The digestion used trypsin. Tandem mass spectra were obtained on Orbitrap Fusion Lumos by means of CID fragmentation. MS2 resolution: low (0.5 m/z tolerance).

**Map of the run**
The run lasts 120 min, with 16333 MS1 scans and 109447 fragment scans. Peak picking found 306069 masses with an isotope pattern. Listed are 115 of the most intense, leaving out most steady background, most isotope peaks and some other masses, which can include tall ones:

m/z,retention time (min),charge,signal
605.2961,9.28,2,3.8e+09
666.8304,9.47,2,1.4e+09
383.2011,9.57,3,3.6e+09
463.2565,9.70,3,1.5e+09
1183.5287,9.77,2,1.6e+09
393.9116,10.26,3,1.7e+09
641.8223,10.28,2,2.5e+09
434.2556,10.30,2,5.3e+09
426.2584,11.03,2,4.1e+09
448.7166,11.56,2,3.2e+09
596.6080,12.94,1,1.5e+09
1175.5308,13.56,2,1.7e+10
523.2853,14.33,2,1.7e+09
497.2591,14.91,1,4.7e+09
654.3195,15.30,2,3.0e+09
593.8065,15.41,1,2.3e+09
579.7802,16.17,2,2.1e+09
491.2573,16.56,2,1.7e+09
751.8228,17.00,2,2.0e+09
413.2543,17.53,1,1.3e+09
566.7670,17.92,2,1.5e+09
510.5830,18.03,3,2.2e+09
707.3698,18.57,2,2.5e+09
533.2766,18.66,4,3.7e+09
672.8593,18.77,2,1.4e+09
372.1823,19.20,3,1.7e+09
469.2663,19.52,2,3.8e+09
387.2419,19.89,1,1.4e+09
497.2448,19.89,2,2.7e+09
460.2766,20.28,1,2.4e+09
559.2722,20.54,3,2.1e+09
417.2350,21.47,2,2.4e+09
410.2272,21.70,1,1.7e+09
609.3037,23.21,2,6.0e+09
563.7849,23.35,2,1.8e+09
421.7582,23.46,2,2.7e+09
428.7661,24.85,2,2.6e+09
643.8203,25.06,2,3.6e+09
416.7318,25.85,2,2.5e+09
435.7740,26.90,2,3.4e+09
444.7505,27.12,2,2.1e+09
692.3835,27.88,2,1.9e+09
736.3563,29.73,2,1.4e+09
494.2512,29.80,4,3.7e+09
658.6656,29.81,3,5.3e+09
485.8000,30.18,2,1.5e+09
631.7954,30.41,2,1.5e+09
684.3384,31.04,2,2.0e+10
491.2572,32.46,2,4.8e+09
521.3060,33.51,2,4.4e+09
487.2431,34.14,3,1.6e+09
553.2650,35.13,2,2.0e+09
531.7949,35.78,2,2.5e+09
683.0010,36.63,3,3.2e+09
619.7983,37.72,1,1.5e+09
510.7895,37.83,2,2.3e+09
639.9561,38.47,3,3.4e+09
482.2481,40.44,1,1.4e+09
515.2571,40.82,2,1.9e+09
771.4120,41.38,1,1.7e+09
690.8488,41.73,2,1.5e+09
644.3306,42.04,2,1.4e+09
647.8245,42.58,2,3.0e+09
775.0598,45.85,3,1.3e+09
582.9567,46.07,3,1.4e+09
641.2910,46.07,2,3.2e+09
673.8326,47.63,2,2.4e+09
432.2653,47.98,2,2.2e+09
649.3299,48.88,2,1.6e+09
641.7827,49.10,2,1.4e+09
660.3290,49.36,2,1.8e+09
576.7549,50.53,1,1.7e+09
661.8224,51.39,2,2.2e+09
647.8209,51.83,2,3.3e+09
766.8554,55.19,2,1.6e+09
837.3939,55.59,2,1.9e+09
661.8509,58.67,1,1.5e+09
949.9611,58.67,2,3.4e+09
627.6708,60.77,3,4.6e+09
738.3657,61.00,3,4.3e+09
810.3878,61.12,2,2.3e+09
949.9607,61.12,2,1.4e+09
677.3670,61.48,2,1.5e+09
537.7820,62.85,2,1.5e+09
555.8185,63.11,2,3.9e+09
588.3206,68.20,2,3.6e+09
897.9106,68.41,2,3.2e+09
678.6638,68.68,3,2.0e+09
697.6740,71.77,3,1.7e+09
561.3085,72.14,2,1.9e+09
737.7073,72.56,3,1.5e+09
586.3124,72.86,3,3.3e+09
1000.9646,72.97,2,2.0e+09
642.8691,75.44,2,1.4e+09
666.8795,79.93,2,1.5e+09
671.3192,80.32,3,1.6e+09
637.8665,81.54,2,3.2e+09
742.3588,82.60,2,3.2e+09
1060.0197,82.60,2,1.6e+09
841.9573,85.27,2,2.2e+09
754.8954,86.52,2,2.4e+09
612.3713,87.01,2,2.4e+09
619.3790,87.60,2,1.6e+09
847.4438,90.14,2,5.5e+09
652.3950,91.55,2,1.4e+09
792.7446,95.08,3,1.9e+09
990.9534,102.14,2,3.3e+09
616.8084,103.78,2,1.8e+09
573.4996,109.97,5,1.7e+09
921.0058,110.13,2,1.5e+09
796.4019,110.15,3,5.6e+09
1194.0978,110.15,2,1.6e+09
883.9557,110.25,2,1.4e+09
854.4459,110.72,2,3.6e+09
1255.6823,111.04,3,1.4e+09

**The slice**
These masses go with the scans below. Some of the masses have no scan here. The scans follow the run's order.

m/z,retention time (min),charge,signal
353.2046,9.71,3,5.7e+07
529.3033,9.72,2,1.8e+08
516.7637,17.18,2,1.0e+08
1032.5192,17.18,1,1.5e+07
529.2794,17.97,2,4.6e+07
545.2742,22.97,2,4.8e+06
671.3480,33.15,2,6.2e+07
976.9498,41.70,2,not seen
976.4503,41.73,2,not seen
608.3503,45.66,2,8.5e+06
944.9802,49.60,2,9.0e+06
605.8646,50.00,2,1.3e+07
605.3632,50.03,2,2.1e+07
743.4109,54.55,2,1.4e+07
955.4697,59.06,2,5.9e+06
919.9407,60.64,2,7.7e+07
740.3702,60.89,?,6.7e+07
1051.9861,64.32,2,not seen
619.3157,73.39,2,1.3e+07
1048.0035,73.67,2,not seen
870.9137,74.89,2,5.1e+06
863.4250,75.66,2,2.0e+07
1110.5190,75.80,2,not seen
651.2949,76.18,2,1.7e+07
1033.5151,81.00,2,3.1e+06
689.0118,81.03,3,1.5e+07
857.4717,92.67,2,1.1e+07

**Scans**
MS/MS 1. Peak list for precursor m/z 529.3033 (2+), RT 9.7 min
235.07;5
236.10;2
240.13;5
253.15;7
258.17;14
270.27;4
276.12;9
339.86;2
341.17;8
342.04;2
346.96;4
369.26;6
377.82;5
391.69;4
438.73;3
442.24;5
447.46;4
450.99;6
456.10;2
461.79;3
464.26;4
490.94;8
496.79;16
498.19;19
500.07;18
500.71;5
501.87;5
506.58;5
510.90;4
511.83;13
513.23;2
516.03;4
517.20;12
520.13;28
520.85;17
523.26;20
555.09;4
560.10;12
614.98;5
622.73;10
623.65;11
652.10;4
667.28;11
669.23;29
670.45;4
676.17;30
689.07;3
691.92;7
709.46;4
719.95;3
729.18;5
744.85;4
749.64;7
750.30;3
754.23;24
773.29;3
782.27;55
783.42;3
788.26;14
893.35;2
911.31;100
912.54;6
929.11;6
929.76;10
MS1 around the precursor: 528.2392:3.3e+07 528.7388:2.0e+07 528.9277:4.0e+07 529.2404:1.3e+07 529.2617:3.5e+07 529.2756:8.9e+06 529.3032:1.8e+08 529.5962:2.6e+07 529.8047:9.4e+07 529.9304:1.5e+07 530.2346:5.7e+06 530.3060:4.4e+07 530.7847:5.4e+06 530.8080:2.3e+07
Identified fragments: b2-NH3 at 253.15 | y2 at 276.12 | a3 at 341.17 | b3 at 369.26 | b4 at 498.19 | prec-H2O++ at 520.13 | b5 at 555.09 | y5 at 560.10 | b6 at 669.23 | b7 at 782.27 | b7 isotope at 783.42 | y7 at 788.26 | b8-H2O at 893.35 | b8 at 911.31
Leading candidate: LRVEGNIEK (probable)

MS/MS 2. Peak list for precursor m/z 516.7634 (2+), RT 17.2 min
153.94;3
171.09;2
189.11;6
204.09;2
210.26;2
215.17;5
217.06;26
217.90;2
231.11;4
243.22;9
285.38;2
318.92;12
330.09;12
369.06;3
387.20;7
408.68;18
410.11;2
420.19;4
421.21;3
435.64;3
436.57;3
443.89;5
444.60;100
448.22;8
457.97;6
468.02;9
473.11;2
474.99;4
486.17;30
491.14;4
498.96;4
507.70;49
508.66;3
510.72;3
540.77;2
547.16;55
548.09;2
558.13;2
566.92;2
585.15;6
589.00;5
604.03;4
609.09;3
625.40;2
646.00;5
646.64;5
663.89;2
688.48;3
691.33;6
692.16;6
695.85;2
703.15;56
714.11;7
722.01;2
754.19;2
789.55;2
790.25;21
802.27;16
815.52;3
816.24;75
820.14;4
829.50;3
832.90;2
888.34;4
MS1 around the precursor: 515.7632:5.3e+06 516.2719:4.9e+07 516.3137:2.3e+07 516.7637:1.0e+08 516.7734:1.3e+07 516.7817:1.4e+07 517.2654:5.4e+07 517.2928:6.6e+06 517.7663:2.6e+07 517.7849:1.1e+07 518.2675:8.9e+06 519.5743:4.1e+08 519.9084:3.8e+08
Identified fragments: a2 at 189.11 | y2 at 204.09 | b2 at 217.06 | y3 at 318.92 | b3 at 330.09 | b4-H2O at 369.06 | b4 at 387.20 | y8++ at 408.68 | y4 at 448.22 | b5-H2O at 468.02 | b5 at 486.17 | prec-H2O++ at 507.70 | y5 at 547.16 | y5 isotope at 548.09 | b6 at 585.15 | y7 at 703.15 | y8 at 816.24
Leading candidate: SELGVVEDGK (secure)

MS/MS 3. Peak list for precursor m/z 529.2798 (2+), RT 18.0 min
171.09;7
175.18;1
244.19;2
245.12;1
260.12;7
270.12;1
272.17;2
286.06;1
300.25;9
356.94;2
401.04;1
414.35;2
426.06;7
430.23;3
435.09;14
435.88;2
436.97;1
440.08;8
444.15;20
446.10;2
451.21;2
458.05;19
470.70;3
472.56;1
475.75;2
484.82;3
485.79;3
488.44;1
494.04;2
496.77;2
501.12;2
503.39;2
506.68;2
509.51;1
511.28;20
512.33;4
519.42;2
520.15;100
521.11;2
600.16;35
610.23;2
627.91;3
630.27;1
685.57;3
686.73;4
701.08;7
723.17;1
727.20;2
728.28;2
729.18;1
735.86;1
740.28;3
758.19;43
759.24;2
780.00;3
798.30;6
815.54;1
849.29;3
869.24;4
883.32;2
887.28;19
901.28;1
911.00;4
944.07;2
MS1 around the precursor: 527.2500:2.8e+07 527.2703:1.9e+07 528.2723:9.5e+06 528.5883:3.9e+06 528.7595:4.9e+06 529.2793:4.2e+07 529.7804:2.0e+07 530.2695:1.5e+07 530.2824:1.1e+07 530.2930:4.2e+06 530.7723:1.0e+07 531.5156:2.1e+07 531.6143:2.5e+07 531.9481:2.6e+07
Identified fragments: b2 at 171.09 | y2 at 260.12 | b3 or y5++ at 300.25 | y8-H2O++ at 435.09 | b5-H2O at 440.08 | y8++ at 444.15 | b5 at 458.05 | prec-H2O++ at 520.15 | y5 at 600.16 | y6 at 701.08 | y7-H2O at 740.28 | y7 at 758.19 | y7 isotope at 759.24 | b8 at 798.30 | y8-H2O at 869.24 | a9 at 883.32 | y8 at 887.28
Leading candidate: GLEGTPNELK (secure)

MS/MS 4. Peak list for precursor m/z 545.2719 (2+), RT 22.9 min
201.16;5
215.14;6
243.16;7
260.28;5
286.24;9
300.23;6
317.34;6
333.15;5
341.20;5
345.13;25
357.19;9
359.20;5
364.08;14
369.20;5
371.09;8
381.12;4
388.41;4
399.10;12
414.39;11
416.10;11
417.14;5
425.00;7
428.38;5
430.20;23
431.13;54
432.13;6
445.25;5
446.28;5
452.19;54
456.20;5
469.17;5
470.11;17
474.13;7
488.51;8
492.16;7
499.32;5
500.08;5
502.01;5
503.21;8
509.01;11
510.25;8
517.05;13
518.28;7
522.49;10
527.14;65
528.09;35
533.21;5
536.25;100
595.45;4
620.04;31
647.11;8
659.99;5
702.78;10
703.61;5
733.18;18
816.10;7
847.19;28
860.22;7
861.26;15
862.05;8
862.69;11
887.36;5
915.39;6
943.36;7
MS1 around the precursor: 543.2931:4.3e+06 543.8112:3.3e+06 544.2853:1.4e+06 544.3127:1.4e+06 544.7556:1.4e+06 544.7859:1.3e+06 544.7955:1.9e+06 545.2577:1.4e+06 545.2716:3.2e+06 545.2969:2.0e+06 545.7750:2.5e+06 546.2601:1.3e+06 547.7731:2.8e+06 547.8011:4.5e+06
Identified fragments: b3 at 357.19 | b4-H2O at 452.19 | b4 at 470.11 | y4-H2O at 474.13 | y4 at 492.16 | b5-H2O at 509.01 | b5 at 527.14 | prec-H2O++ at 536.25 | y6 at 620.04 | y7 at 733.18 | b9 at 915.39
Leading candidate: LNEIGADMAR (favoured)

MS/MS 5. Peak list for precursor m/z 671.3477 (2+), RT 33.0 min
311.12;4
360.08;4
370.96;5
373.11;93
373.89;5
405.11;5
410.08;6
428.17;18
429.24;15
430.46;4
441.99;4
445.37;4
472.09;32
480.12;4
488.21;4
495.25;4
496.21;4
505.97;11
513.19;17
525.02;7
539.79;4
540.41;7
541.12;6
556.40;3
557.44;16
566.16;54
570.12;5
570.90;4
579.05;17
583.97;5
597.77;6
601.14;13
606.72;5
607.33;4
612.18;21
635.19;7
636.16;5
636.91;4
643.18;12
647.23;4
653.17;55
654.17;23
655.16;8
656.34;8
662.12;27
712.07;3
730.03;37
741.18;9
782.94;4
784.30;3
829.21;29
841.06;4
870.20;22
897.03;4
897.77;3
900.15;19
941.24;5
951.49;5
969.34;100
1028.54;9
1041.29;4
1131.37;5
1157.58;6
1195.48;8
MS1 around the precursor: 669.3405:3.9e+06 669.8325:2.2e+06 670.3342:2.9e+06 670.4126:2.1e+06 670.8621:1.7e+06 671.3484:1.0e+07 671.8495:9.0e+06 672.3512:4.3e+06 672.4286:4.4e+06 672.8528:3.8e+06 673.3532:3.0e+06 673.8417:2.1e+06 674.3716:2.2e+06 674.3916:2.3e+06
Identified fragments: y3 at 373.11 | b4 at 441.99 | y4 at 472.09 | b5 at 513.19 | y10++ at 579.05 | y5 at 601.14 | b6 at 612.18 | prec-H2O++ at 662.12 | y6 at 730.03 | b7 at 741.18 | y7 at 829.21 | b8 at 870.20 | y8 at 900.15 | b9 at 969.34 | y9 at 1028.54 | b11 at 1195.48
Leading candidate: ALEQAVEEVPEK (secure)

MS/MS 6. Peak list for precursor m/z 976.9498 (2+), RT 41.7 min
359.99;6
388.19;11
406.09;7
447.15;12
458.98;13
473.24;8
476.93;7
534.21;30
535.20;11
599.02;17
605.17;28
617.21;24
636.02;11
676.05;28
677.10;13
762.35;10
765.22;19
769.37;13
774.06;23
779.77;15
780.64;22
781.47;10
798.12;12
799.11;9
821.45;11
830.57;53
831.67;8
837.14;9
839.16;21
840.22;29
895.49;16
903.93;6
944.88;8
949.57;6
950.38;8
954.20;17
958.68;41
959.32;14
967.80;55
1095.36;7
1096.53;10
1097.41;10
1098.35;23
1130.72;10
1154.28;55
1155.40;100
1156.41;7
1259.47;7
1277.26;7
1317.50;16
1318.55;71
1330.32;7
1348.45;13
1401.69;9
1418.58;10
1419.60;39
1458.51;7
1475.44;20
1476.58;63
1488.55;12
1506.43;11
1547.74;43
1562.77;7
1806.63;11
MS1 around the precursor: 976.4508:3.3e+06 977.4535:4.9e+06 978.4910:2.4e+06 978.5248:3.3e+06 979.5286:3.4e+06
Identified fragments: b3-H2O at 388.19 | b3 at 406.09 | y5 at 447.15 | b4-H2O at 458.98 | b4 at 476.93 | y6 or b5 at 534.21 | y7 at 605.17 | b6-H2O at 617.21 | y8 at 676.05 | y8 isotope at 677.10 | y16++ at 774.06 | b7 at 798.12 | y17++ at 830.57 | b8-H2O at 837.14 | y9 at 839.16 | y10-H2O at 950.38 | b10-H2O at 1095.36 | y12 at 1154.28 | b11-NH3 at 1259.47 | y13 at 1317.50 | b12-NH3 at 1330.32 | y14 or b13 at 1418.58 | y15-NH3 at 1458.51 | y15 at 1475.44 | b15 at 1562.77
Leading candidate: EYIAGTYGEEYAASGTAAK picked at isotope +1 (secure)

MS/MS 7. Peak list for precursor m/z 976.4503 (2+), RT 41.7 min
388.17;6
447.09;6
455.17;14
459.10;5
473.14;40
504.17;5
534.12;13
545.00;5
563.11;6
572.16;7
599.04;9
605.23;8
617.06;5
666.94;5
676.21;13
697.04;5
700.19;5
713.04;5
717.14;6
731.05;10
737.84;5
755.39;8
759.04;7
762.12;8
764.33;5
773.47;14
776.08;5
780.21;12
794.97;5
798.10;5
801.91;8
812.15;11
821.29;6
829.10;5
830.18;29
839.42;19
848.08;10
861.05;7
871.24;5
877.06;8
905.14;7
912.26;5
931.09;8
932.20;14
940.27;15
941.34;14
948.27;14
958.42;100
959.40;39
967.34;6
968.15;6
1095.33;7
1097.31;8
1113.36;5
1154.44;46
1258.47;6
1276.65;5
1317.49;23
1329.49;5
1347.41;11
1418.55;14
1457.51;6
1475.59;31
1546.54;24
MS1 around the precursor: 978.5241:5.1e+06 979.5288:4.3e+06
Identified fragments: b3-H2O at 388.17 | y5 at 447.09 | b4-H2O at 459.10 | b5 or y6 at 534.12 | y7 at 605.23 | b6-H2O at 617.06 | y8 at 676.21 | b7-H2O at 780.21 | y17++ at 830.18 | y9 at 839.42 | b10-H2O at 1095.33 | y11 at 1097.31 | b10 at 1113.36 | y12 at 1154.44 | b11-H2O at 1258.47 | y13 at 1317.49 | b12-H2O at 1329.49 | b12 at 1347.41 | y14 or b13 at 1418.55 | y15-H2O at 1457.51 | y15 at 1475.59 | y16 at 1546.54
Leading candidate: EYIAGTYGEEYAASGTAAK (secure)

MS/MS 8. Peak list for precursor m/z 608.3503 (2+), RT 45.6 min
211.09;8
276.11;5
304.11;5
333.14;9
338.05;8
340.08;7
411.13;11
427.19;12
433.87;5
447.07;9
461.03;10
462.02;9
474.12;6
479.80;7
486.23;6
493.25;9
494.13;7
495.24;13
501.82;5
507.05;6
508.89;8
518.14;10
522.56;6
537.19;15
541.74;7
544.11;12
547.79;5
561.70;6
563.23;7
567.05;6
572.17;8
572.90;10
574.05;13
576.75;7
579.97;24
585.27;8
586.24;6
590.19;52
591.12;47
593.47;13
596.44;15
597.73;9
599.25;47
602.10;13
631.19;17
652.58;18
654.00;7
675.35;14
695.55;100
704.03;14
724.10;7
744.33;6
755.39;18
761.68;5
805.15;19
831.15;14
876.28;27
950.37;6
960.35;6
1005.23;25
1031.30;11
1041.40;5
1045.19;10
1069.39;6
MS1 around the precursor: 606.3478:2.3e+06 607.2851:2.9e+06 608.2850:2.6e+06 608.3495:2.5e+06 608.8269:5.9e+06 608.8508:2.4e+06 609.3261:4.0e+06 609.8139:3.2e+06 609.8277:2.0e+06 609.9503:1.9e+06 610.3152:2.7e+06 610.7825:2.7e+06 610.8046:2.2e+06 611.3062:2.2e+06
Identified fragments: y4 at 461.03 | b6-H2O at 567.05 | y5 at 574.05 | b6 at 585.27 | prec-H2O++ at 599.25 | y6 at 631.19 | y7 at 744.33 | b8 at 755.39 | y8 at 831.15 | b10-H2O at 950.37 | y9 at 960.35 | y10 at 1031.30 | a11 at 1041.40 | b11 at 1069.39
Leading candidate: IAAESIGINVTK (secure)

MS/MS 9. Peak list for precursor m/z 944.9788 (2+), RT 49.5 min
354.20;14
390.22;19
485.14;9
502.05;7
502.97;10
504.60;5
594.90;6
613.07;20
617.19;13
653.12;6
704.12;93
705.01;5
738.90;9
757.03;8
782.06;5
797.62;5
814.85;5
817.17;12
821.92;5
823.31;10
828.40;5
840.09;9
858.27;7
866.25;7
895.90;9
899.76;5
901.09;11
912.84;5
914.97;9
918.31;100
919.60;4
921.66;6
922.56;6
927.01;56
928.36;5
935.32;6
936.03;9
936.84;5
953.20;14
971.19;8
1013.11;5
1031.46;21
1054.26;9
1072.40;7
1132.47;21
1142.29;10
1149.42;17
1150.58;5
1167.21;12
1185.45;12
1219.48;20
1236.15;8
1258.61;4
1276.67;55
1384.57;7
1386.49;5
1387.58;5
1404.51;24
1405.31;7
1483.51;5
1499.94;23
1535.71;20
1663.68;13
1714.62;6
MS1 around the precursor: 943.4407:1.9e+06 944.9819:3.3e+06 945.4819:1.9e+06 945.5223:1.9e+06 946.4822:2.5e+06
Identified fragments: b3 at 354.20 | y4 at 390.22 | b4 at 485.14 | y5 at 502.97 | b5 at 613.07 | y6 at 617.19 | b6-NH3 at 653.12 | y7 at 704.12 | y7 isotope at 705.01 | b7 at 757.03 | y8 at 817.17 | y16-H2O++ at 823.31 | b8-H2O at 840.09 | b8 at 858.27 | y9 at 918.31 | prec-H2O++ at 936.03 | b9-H2O at 953.20 | b9 at 971.19 | y10 at 1031.46 | b10-H2O at 1054.26 | b10 at 1072.40 | y11 at 1132.47 | b11 at 1185.45 | y12 at 1219.48 | y13-H2O at 1258.61 | y13 at 1276.67 | y14-NH3 at 1387.58 | y14 at 1404.51 | y14 isotope at 1405.31 | y15 at 1535.71 | y16 at 1663.68 | b17 at 1714.62
Leading candidate: PQQMQGSTITISNIGSAR (secure)

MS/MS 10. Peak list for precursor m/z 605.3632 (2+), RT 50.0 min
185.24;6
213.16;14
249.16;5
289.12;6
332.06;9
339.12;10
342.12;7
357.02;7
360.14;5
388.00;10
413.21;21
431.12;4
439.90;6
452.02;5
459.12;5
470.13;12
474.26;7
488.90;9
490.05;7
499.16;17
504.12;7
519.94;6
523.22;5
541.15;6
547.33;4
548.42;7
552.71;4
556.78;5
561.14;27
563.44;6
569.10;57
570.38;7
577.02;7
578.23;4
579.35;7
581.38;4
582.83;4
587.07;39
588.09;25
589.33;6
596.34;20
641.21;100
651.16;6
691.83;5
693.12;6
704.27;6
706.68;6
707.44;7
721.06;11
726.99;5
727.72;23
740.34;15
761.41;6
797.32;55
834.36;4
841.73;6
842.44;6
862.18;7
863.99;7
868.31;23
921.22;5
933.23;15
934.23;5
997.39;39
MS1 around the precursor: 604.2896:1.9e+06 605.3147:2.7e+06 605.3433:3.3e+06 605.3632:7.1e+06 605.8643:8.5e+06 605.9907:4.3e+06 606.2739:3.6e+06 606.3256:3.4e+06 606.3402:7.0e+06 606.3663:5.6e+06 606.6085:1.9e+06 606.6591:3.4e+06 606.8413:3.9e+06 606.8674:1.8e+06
Identified fragments: b2 at 213.16 | y3 at 289.12 | b3 at 342.12 | b4 at 413.21 | b5-H2O at 452.02 | b5 at 470.13 | y11++ at 499.16 | a6 at 541.15 | b6 at 569.10 | prec-H2O++ at 596.34 | y7 at 641.21 | y8 at 740.34 | y9 at 797.32 | y10 at 868.31 | y11 at 997.39
Leading candidate: LVEAGVPAALAAK (secure)

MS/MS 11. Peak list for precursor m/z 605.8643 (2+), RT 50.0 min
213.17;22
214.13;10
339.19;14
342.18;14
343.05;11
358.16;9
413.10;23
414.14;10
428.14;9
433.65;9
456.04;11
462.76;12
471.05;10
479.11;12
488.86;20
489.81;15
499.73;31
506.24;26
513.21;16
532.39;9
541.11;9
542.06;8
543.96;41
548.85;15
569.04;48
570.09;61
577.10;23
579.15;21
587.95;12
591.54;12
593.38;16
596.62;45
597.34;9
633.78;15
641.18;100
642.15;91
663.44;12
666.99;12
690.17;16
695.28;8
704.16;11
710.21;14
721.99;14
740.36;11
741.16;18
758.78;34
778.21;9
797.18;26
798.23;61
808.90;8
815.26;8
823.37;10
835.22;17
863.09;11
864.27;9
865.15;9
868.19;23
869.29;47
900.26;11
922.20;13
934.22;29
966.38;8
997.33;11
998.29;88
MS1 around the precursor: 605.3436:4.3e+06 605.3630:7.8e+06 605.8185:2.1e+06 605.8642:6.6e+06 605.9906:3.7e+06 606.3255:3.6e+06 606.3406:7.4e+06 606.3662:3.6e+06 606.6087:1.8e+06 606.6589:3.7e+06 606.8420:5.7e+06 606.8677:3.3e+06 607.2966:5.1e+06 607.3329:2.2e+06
Identified fragments: b4 at 413.10 | y5-NH3 at 456.04 | y11++ at 499.73 | y6 at 543.96 | y12++ at 548.85 | b6 at 569.04 | y7 at 641.18 | y8 at 740.36 | y9 at 797.18 | y10 at 868.19 | y11 at 997.33
Leading candidate: LVEAGVPAALAAK picked at isotope +1 (secure)

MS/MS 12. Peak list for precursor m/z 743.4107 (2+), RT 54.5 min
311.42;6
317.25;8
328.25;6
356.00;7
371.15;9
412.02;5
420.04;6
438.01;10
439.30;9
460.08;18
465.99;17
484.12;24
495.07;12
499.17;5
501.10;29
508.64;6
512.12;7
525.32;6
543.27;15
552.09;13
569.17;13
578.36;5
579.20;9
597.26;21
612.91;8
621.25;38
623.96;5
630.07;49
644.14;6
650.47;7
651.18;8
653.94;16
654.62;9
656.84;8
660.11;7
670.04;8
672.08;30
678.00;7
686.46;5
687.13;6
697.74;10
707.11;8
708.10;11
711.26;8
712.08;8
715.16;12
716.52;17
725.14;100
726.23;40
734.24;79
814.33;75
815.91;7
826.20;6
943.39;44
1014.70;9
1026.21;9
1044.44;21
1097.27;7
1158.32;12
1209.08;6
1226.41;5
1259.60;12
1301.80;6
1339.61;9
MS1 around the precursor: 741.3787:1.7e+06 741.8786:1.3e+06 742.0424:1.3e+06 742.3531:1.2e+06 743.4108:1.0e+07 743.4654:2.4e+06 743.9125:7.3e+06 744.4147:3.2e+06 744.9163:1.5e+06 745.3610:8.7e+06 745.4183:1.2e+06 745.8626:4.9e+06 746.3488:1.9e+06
Identified fragments: b3 at 328.25 | y3-H2O at 371.15 | y4 at 460.08 | b5-H2O at 525.32 | b5 at 543.27 | y12-H2O++ at 621.25 | y12++ at 630.07 | a6 at 644.14 | b6 at 672.08 | b7-H2O at 725.14 | b7-H2O isotope at 726.23 | prec-H2O++ at 734.24 | y8 at 814.33 | y9 at 943.39 | y10 at 1044.44 | y11 at 1158.32 | b12 at 1226.41 | y12 at 1259.60 | b13 at 1339.61
Leading candidate: ILTNTEAPSVAELK (secure)

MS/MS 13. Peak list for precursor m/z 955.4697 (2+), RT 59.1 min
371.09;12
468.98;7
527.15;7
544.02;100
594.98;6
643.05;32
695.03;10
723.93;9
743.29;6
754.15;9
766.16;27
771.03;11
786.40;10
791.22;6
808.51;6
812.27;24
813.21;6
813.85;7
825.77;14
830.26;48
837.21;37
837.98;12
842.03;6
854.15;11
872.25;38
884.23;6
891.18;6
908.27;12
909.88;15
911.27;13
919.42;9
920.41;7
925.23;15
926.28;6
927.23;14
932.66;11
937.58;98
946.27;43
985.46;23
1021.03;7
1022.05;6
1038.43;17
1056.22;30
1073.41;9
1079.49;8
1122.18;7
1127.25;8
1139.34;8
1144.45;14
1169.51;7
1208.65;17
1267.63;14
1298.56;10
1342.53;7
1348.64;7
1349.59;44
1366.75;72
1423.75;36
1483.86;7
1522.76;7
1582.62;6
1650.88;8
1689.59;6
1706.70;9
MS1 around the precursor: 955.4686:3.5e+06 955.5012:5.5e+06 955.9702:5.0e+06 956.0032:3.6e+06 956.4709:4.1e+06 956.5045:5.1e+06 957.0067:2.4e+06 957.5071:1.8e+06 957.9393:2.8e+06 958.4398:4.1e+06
Identified fragments: b3-NH3 at 371.09 | b4-H2O at 468.98 | y7 at 766.16 | y15++ at 825.77 | y8 at 837.21 | prec-H2O++ at 946.27 | b9 at 1073.41 | y10 at 1079.49 | b10 at 1144.45 | y11 at 1208.65 | b12-NH3 at 1342.53 | y13 at 1423.75 | y14 at 1522.76 | y15 at 1650.88 | b15-NH3 at 1689.59 | b15 at 1706.70
Leading candidate: QMQVSQEEIANTTFVGK (secure)

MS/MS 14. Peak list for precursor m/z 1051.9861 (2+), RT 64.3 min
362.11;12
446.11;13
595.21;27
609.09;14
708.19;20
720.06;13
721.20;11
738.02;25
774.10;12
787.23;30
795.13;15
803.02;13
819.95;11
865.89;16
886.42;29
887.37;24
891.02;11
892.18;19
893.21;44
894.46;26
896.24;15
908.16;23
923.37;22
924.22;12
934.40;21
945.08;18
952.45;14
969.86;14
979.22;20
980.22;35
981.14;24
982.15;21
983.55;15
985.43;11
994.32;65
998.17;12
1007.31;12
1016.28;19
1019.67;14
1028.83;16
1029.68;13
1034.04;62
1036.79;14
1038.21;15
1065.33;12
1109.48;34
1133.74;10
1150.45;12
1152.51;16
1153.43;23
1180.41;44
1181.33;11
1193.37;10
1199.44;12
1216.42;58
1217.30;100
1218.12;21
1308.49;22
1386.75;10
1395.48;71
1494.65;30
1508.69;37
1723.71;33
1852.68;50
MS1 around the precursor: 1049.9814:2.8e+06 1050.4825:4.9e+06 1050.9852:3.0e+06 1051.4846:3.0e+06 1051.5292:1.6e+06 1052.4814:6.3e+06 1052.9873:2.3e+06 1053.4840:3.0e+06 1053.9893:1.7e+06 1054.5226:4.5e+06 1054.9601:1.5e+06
Identified fragments: b3-H2O at 362.11 | y3 at 446.11 | b5 at 595.21 | y4 at 609.09 | b6 at 708.19 | b8 at 923.37 | y16++ at 983.55 | b9 at 994.32 | y7 at 1038.21 | b10 at 1065.33 | y8 at 1109.48 | y9 at 1180.41 | y9 isotope at 1181.33 | y10 at 1308.49 | y11 at 1395.48 | b13 at 1494.65 | y12 at 1508.69 | y14 at 1723.71 | y15 at 1852.68
Leading candidate: HLESQLSQAANWEYC(nem)AK (secure)

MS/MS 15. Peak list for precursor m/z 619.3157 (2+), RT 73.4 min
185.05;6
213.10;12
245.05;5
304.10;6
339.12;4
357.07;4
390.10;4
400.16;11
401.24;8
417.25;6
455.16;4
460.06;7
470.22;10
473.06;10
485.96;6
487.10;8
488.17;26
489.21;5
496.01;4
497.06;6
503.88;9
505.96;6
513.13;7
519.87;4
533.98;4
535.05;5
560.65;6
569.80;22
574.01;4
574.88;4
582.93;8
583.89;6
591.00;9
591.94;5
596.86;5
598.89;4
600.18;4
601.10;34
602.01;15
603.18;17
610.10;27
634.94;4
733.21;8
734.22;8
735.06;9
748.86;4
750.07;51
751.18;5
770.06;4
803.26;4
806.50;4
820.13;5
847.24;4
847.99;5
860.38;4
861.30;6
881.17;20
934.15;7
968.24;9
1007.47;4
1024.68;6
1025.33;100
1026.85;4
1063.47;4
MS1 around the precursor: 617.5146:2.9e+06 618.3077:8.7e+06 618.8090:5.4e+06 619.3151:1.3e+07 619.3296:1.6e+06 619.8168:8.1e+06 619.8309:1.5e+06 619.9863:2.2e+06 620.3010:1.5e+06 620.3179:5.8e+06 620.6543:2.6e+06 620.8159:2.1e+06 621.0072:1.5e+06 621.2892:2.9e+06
Identified fragments: a2 at 185.05 | b2 at 213.10 | y2 at 304.10 | b4-H2O at 339.12 | b4 at 357.07 | y3-NH3 at 400.16 | y3 at 417.25 | b5-H2O or y4-H2O at 470.22 | y4 or b5 at 488.17 | y10++ at 569.80 | y5 at 603.18 | prec-H2O++ at 610.10 | y6-NH3 at 733.21 | y6 at 750.07 | y6 isotope at 751.18 | b8-H2O at 803.26 | y7 at 881.17 | y8 at 968.24 | y9 at 1025.33 | b10 at 1063.47
Leading candidate: VLGSMFDAIER (secure)

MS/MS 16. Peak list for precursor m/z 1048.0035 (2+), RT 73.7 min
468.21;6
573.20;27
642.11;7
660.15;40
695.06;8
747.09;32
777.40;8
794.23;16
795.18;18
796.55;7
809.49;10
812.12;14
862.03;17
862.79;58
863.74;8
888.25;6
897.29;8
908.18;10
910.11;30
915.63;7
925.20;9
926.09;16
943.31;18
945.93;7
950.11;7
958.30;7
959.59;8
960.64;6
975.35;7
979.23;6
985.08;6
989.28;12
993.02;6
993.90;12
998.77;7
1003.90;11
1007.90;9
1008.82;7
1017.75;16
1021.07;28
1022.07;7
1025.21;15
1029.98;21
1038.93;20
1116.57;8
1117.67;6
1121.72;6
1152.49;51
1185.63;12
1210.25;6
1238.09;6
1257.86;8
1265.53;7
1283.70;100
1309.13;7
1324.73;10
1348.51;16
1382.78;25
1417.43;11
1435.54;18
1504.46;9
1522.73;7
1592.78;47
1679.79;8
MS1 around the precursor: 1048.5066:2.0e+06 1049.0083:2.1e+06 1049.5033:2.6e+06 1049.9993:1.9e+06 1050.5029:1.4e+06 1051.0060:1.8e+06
Identified fragments: y5 at 573.20 | y6 at 660.15 | b7-H2O at 695.06 | y7 at 747.09 | b8-H2O at 794.23 | b8-NH3 at 795.18 | b8 at 812.12 | y16++ at 897.29 | y8 at 910.11 | b9-H2O at 925.20 | b9 at 943.31 | prec-H2O++ at 1038.93 | y10 at 1152.49 | b11 at 1185.63 | y11-H2O at 1265.53 | y11 at 1283.70 | b12 at 1348.51 | y12 at 1382.78 | b13-H2O at 1417.43 | b13 at 1435.54 | b14-H2O at 1504.46 | b14 at 1522.73 | y14 at 1592.78 | y15 at 1679.79
Leading candidate: ATENSPLVMIEYSSPNTNK (secure)

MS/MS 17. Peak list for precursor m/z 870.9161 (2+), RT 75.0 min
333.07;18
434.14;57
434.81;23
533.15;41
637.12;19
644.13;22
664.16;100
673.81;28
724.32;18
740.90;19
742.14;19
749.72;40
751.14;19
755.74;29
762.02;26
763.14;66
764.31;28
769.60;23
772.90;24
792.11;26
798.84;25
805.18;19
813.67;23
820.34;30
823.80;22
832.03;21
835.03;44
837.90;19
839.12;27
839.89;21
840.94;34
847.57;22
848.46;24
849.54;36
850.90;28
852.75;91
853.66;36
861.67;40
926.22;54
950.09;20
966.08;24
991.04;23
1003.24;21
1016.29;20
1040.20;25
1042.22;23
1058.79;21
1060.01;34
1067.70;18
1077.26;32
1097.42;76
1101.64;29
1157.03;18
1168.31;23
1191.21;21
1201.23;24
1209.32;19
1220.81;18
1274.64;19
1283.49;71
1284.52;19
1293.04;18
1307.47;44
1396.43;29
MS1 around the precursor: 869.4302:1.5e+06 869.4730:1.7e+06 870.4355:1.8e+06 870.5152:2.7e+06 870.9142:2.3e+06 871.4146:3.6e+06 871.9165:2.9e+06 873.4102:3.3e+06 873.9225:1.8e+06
Identified fragments: y3 at 333.07 | y4 at 434.14 | y5 at 533.15 | b7 at 644.13 | y6 at 664.16 | y7 at 763.14 | y7 isotope at 764.31 | prec-H2O++ at 861.67 | y8 at 926.22 | b11 at 1077.26 | y10 at 1097.42 | y11 at 1168.31 | y12 at 1283.49 | y12 isotope at 1284.52 | b13 at 1307.47 | y13 at 1396.43
Leading candidate: N(deam)GTALDAGNYVMVTGTR (probable)

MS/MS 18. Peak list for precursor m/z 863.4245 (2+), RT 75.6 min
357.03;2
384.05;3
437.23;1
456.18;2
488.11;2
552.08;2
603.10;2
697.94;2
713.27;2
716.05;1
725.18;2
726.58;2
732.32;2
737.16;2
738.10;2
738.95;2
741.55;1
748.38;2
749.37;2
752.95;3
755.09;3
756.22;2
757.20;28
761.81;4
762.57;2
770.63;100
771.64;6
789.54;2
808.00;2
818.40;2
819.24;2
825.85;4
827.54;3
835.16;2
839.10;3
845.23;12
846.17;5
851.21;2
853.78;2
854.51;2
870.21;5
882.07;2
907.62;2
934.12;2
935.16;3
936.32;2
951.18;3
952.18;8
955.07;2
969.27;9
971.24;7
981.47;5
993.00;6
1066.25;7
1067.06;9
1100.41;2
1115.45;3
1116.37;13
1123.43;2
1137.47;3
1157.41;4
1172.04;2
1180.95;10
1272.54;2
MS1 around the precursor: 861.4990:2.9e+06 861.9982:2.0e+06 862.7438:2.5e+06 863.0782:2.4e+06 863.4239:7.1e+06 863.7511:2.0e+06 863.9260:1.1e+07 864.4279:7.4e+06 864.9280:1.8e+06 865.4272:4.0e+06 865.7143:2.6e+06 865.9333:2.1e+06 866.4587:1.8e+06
Identified fragments: y4 at 488.11 | y5 at 603.10 | b7-NH3 at 738.10 | b7 at 755.09 | y7 at 757.20 | y14++ at 770.63 | b8-NH3 at 839.10 | y8 at 870.21 | b9-H2O at 951.18 | b9-NH3 at 952.18 | b9 at 969.27 | b10 at 1066.25 | y10 at 1157.41
Leading candidate: ANPGNDWTLPGDIVEK (secure)

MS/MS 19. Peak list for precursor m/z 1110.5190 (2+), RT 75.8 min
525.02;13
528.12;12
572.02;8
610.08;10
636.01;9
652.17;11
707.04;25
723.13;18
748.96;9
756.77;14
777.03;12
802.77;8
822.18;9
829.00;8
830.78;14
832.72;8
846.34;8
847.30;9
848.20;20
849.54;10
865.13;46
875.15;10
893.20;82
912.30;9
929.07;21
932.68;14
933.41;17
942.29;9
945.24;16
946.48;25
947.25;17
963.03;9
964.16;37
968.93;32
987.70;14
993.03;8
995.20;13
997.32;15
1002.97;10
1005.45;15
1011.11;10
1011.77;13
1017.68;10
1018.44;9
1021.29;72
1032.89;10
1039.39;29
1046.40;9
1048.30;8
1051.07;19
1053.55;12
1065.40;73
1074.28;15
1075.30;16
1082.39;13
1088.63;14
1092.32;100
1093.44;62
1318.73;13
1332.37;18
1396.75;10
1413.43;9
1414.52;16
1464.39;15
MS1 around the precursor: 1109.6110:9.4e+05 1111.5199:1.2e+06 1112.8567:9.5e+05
Identified fragments: none made
Leading candidate: none found

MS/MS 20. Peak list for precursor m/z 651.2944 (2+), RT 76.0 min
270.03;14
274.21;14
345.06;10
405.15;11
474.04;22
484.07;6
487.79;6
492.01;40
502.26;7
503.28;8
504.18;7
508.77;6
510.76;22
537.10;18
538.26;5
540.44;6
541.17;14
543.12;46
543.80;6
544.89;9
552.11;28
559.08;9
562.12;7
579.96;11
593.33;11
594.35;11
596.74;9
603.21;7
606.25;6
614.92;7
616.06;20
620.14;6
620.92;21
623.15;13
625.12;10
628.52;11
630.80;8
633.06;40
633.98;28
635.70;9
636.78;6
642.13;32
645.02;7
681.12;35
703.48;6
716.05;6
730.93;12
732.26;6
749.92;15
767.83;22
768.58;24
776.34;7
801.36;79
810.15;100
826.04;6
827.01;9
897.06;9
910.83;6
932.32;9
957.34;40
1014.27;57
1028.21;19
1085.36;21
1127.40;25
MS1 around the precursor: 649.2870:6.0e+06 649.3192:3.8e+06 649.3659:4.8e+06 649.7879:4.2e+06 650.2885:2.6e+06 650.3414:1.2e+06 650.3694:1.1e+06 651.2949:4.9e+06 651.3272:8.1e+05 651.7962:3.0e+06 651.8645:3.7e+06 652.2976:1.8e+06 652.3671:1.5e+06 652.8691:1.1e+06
Identified fragments: b3-H2O at 270.03 | b4 at 345.06 | y3 at 405.15 | b5-H2O at 474.04 | b5 at 492.01 | y9++ at 543.12 | y4 at 552.11 | b6-H2O at 603.21 | b6 at 620.92 | prec-H2O++ at 642.13 | y5 at 681.12 | y6 at 810.15 | b8 at 897.06 | y7 at 957.34 | y8 at 1014.27 | b9 at 1028.21 | y9 at 1085.36 | b10 at 1127.40
Leading candidate: DTAGFEEFMVR (secure)

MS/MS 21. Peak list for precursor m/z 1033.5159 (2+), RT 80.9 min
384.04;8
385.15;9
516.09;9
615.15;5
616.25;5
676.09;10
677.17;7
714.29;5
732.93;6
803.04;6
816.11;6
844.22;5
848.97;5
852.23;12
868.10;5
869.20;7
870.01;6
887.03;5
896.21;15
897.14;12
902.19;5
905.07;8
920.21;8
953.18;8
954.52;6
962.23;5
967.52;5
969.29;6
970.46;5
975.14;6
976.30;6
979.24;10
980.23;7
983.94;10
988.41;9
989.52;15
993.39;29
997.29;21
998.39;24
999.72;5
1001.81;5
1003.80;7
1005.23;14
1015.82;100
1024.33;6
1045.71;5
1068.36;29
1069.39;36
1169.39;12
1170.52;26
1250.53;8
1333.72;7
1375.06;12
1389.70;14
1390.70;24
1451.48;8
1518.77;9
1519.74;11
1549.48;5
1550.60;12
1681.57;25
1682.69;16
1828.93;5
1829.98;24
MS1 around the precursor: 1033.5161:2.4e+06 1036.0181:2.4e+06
Identified fragments: b3 at 384.04 | y3 at 385.15 | y4 at 516.09 | y5 at 615.15 | b5 at 676.09 | y6 at 714.29 | a7 at 868.10 | b7 at 896.21 | a8 at 969.29 | b8-H2O at 979.24 | b8 at 997.29 | y9 at 1068.36 | y10 at 1169.39 | y12 at 1389.70 | y13 at 1518.77 | b13 at 1549.48 | y14 at 1681.57 | y14 isotope at 1682.69
Leading candidate: VHFYEGYTPQEVVMPIR picked at isotope +1 (favoured); else VHFYEGYTPQ(deam)EVVMPIR (outside chance)

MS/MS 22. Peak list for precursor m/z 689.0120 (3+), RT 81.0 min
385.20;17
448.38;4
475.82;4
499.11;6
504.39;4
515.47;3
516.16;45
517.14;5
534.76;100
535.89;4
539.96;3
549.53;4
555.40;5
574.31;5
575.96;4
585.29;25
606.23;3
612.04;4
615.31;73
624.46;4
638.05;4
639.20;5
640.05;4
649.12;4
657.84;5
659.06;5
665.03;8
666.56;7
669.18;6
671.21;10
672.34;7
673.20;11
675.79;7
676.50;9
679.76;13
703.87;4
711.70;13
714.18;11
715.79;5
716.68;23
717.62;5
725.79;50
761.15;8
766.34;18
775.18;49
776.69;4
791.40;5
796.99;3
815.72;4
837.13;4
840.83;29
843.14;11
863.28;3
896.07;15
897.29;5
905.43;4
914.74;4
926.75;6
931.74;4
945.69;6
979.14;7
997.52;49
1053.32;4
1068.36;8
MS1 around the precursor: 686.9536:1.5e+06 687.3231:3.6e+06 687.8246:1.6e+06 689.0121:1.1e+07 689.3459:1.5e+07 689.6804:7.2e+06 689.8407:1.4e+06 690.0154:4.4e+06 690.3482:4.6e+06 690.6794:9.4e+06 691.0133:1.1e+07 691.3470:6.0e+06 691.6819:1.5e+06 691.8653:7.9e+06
Identified fragments: y3 at 385.20 | y4 at 516.16 | y4 isotope at 517.14 | y9++ at 534.76 | y10++ at 585.29 | y5 at 615.31 | b11++ at 676.50 | y6 at 714.18 | b12-H2O++ at 716.68 | b12++ at 725.79 | b13-H2O++ at 766.34 | b13++ at 775.18 | b14++ at 840.83 | y7 at 843.14 | b7 at 896.07 | b8 at 997.52 | y9 at 1068.36
Leading candidate: VHFYEGYTPQEVVMPIR (secure)

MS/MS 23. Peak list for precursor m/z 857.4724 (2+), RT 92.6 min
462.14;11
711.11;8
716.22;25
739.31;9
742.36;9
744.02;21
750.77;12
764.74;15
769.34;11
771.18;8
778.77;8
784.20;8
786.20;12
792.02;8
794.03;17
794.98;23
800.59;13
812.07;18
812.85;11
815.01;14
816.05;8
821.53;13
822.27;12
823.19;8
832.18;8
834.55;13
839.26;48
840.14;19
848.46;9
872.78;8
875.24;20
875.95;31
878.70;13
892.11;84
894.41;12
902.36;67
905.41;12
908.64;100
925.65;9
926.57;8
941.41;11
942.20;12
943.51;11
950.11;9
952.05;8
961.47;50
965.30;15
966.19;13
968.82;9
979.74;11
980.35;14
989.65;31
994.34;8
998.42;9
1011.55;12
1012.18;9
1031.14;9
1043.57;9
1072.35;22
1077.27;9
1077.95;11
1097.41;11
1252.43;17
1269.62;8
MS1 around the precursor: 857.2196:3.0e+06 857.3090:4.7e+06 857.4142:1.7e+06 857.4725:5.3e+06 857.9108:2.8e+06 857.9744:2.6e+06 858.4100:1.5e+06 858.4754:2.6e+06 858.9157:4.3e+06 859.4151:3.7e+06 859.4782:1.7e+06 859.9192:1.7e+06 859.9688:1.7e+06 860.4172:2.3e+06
Identified fragments: y6 at 716.22 | b8 at 812.07 | prec-H2O++ at 848.46 | y8 at 902.36 | b10-H2O at 980.35 | b10 at 998.42 | y10 at 1072.35
Leading candidate: NIAETLGISVDQVNIK (probable)

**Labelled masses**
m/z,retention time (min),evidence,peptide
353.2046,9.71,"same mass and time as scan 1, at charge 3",LRVEGNIEK
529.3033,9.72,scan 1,LRVEGNIEK
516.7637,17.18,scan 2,SELGVVEDGK
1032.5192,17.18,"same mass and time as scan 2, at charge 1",SELGVVEDGK
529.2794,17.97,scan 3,GLEGTPNELK
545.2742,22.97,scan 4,LNEIGADMAR (uncertain)
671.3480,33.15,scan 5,ALEQAVEEVPEK
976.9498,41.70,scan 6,EYIAGTYGEEYAASGTAAK picked at isotope +1
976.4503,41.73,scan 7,EYIAGTYGEEYAASGTAAK
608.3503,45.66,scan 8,IAAESIGINVTK
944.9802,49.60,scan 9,PQQMQGSTITISNIGSAR
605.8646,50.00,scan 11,LVEAGVPAALAAK picked at isotope +1
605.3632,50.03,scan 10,LVEAGVPAALAAK
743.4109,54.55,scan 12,ILTNTEAPSVAELK
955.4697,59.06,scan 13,QMQVSQEEIANTTFVGK
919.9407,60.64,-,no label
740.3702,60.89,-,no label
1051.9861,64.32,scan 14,HLESQLSQAANWEYC(nem)AK
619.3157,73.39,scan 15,VLGSMFDAIER
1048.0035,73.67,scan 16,ATENSPLVMIEYSSPNTNK
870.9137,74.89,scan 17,N(deam)GTALDAGNYVMVTGTR
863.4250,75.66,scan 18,ANPGNDWTLPGDIVEK
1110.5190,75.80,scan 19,no label
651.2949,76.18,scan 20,DTAGFEEFMVR
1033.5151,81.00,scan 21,VHFYEGYTPQEVVMPIR picked at isotope +1 (uncertain)
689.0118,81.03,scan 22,VHFYEGYTPQEVVMPIR
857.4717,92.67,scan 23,NIAETLGISVDQVNIK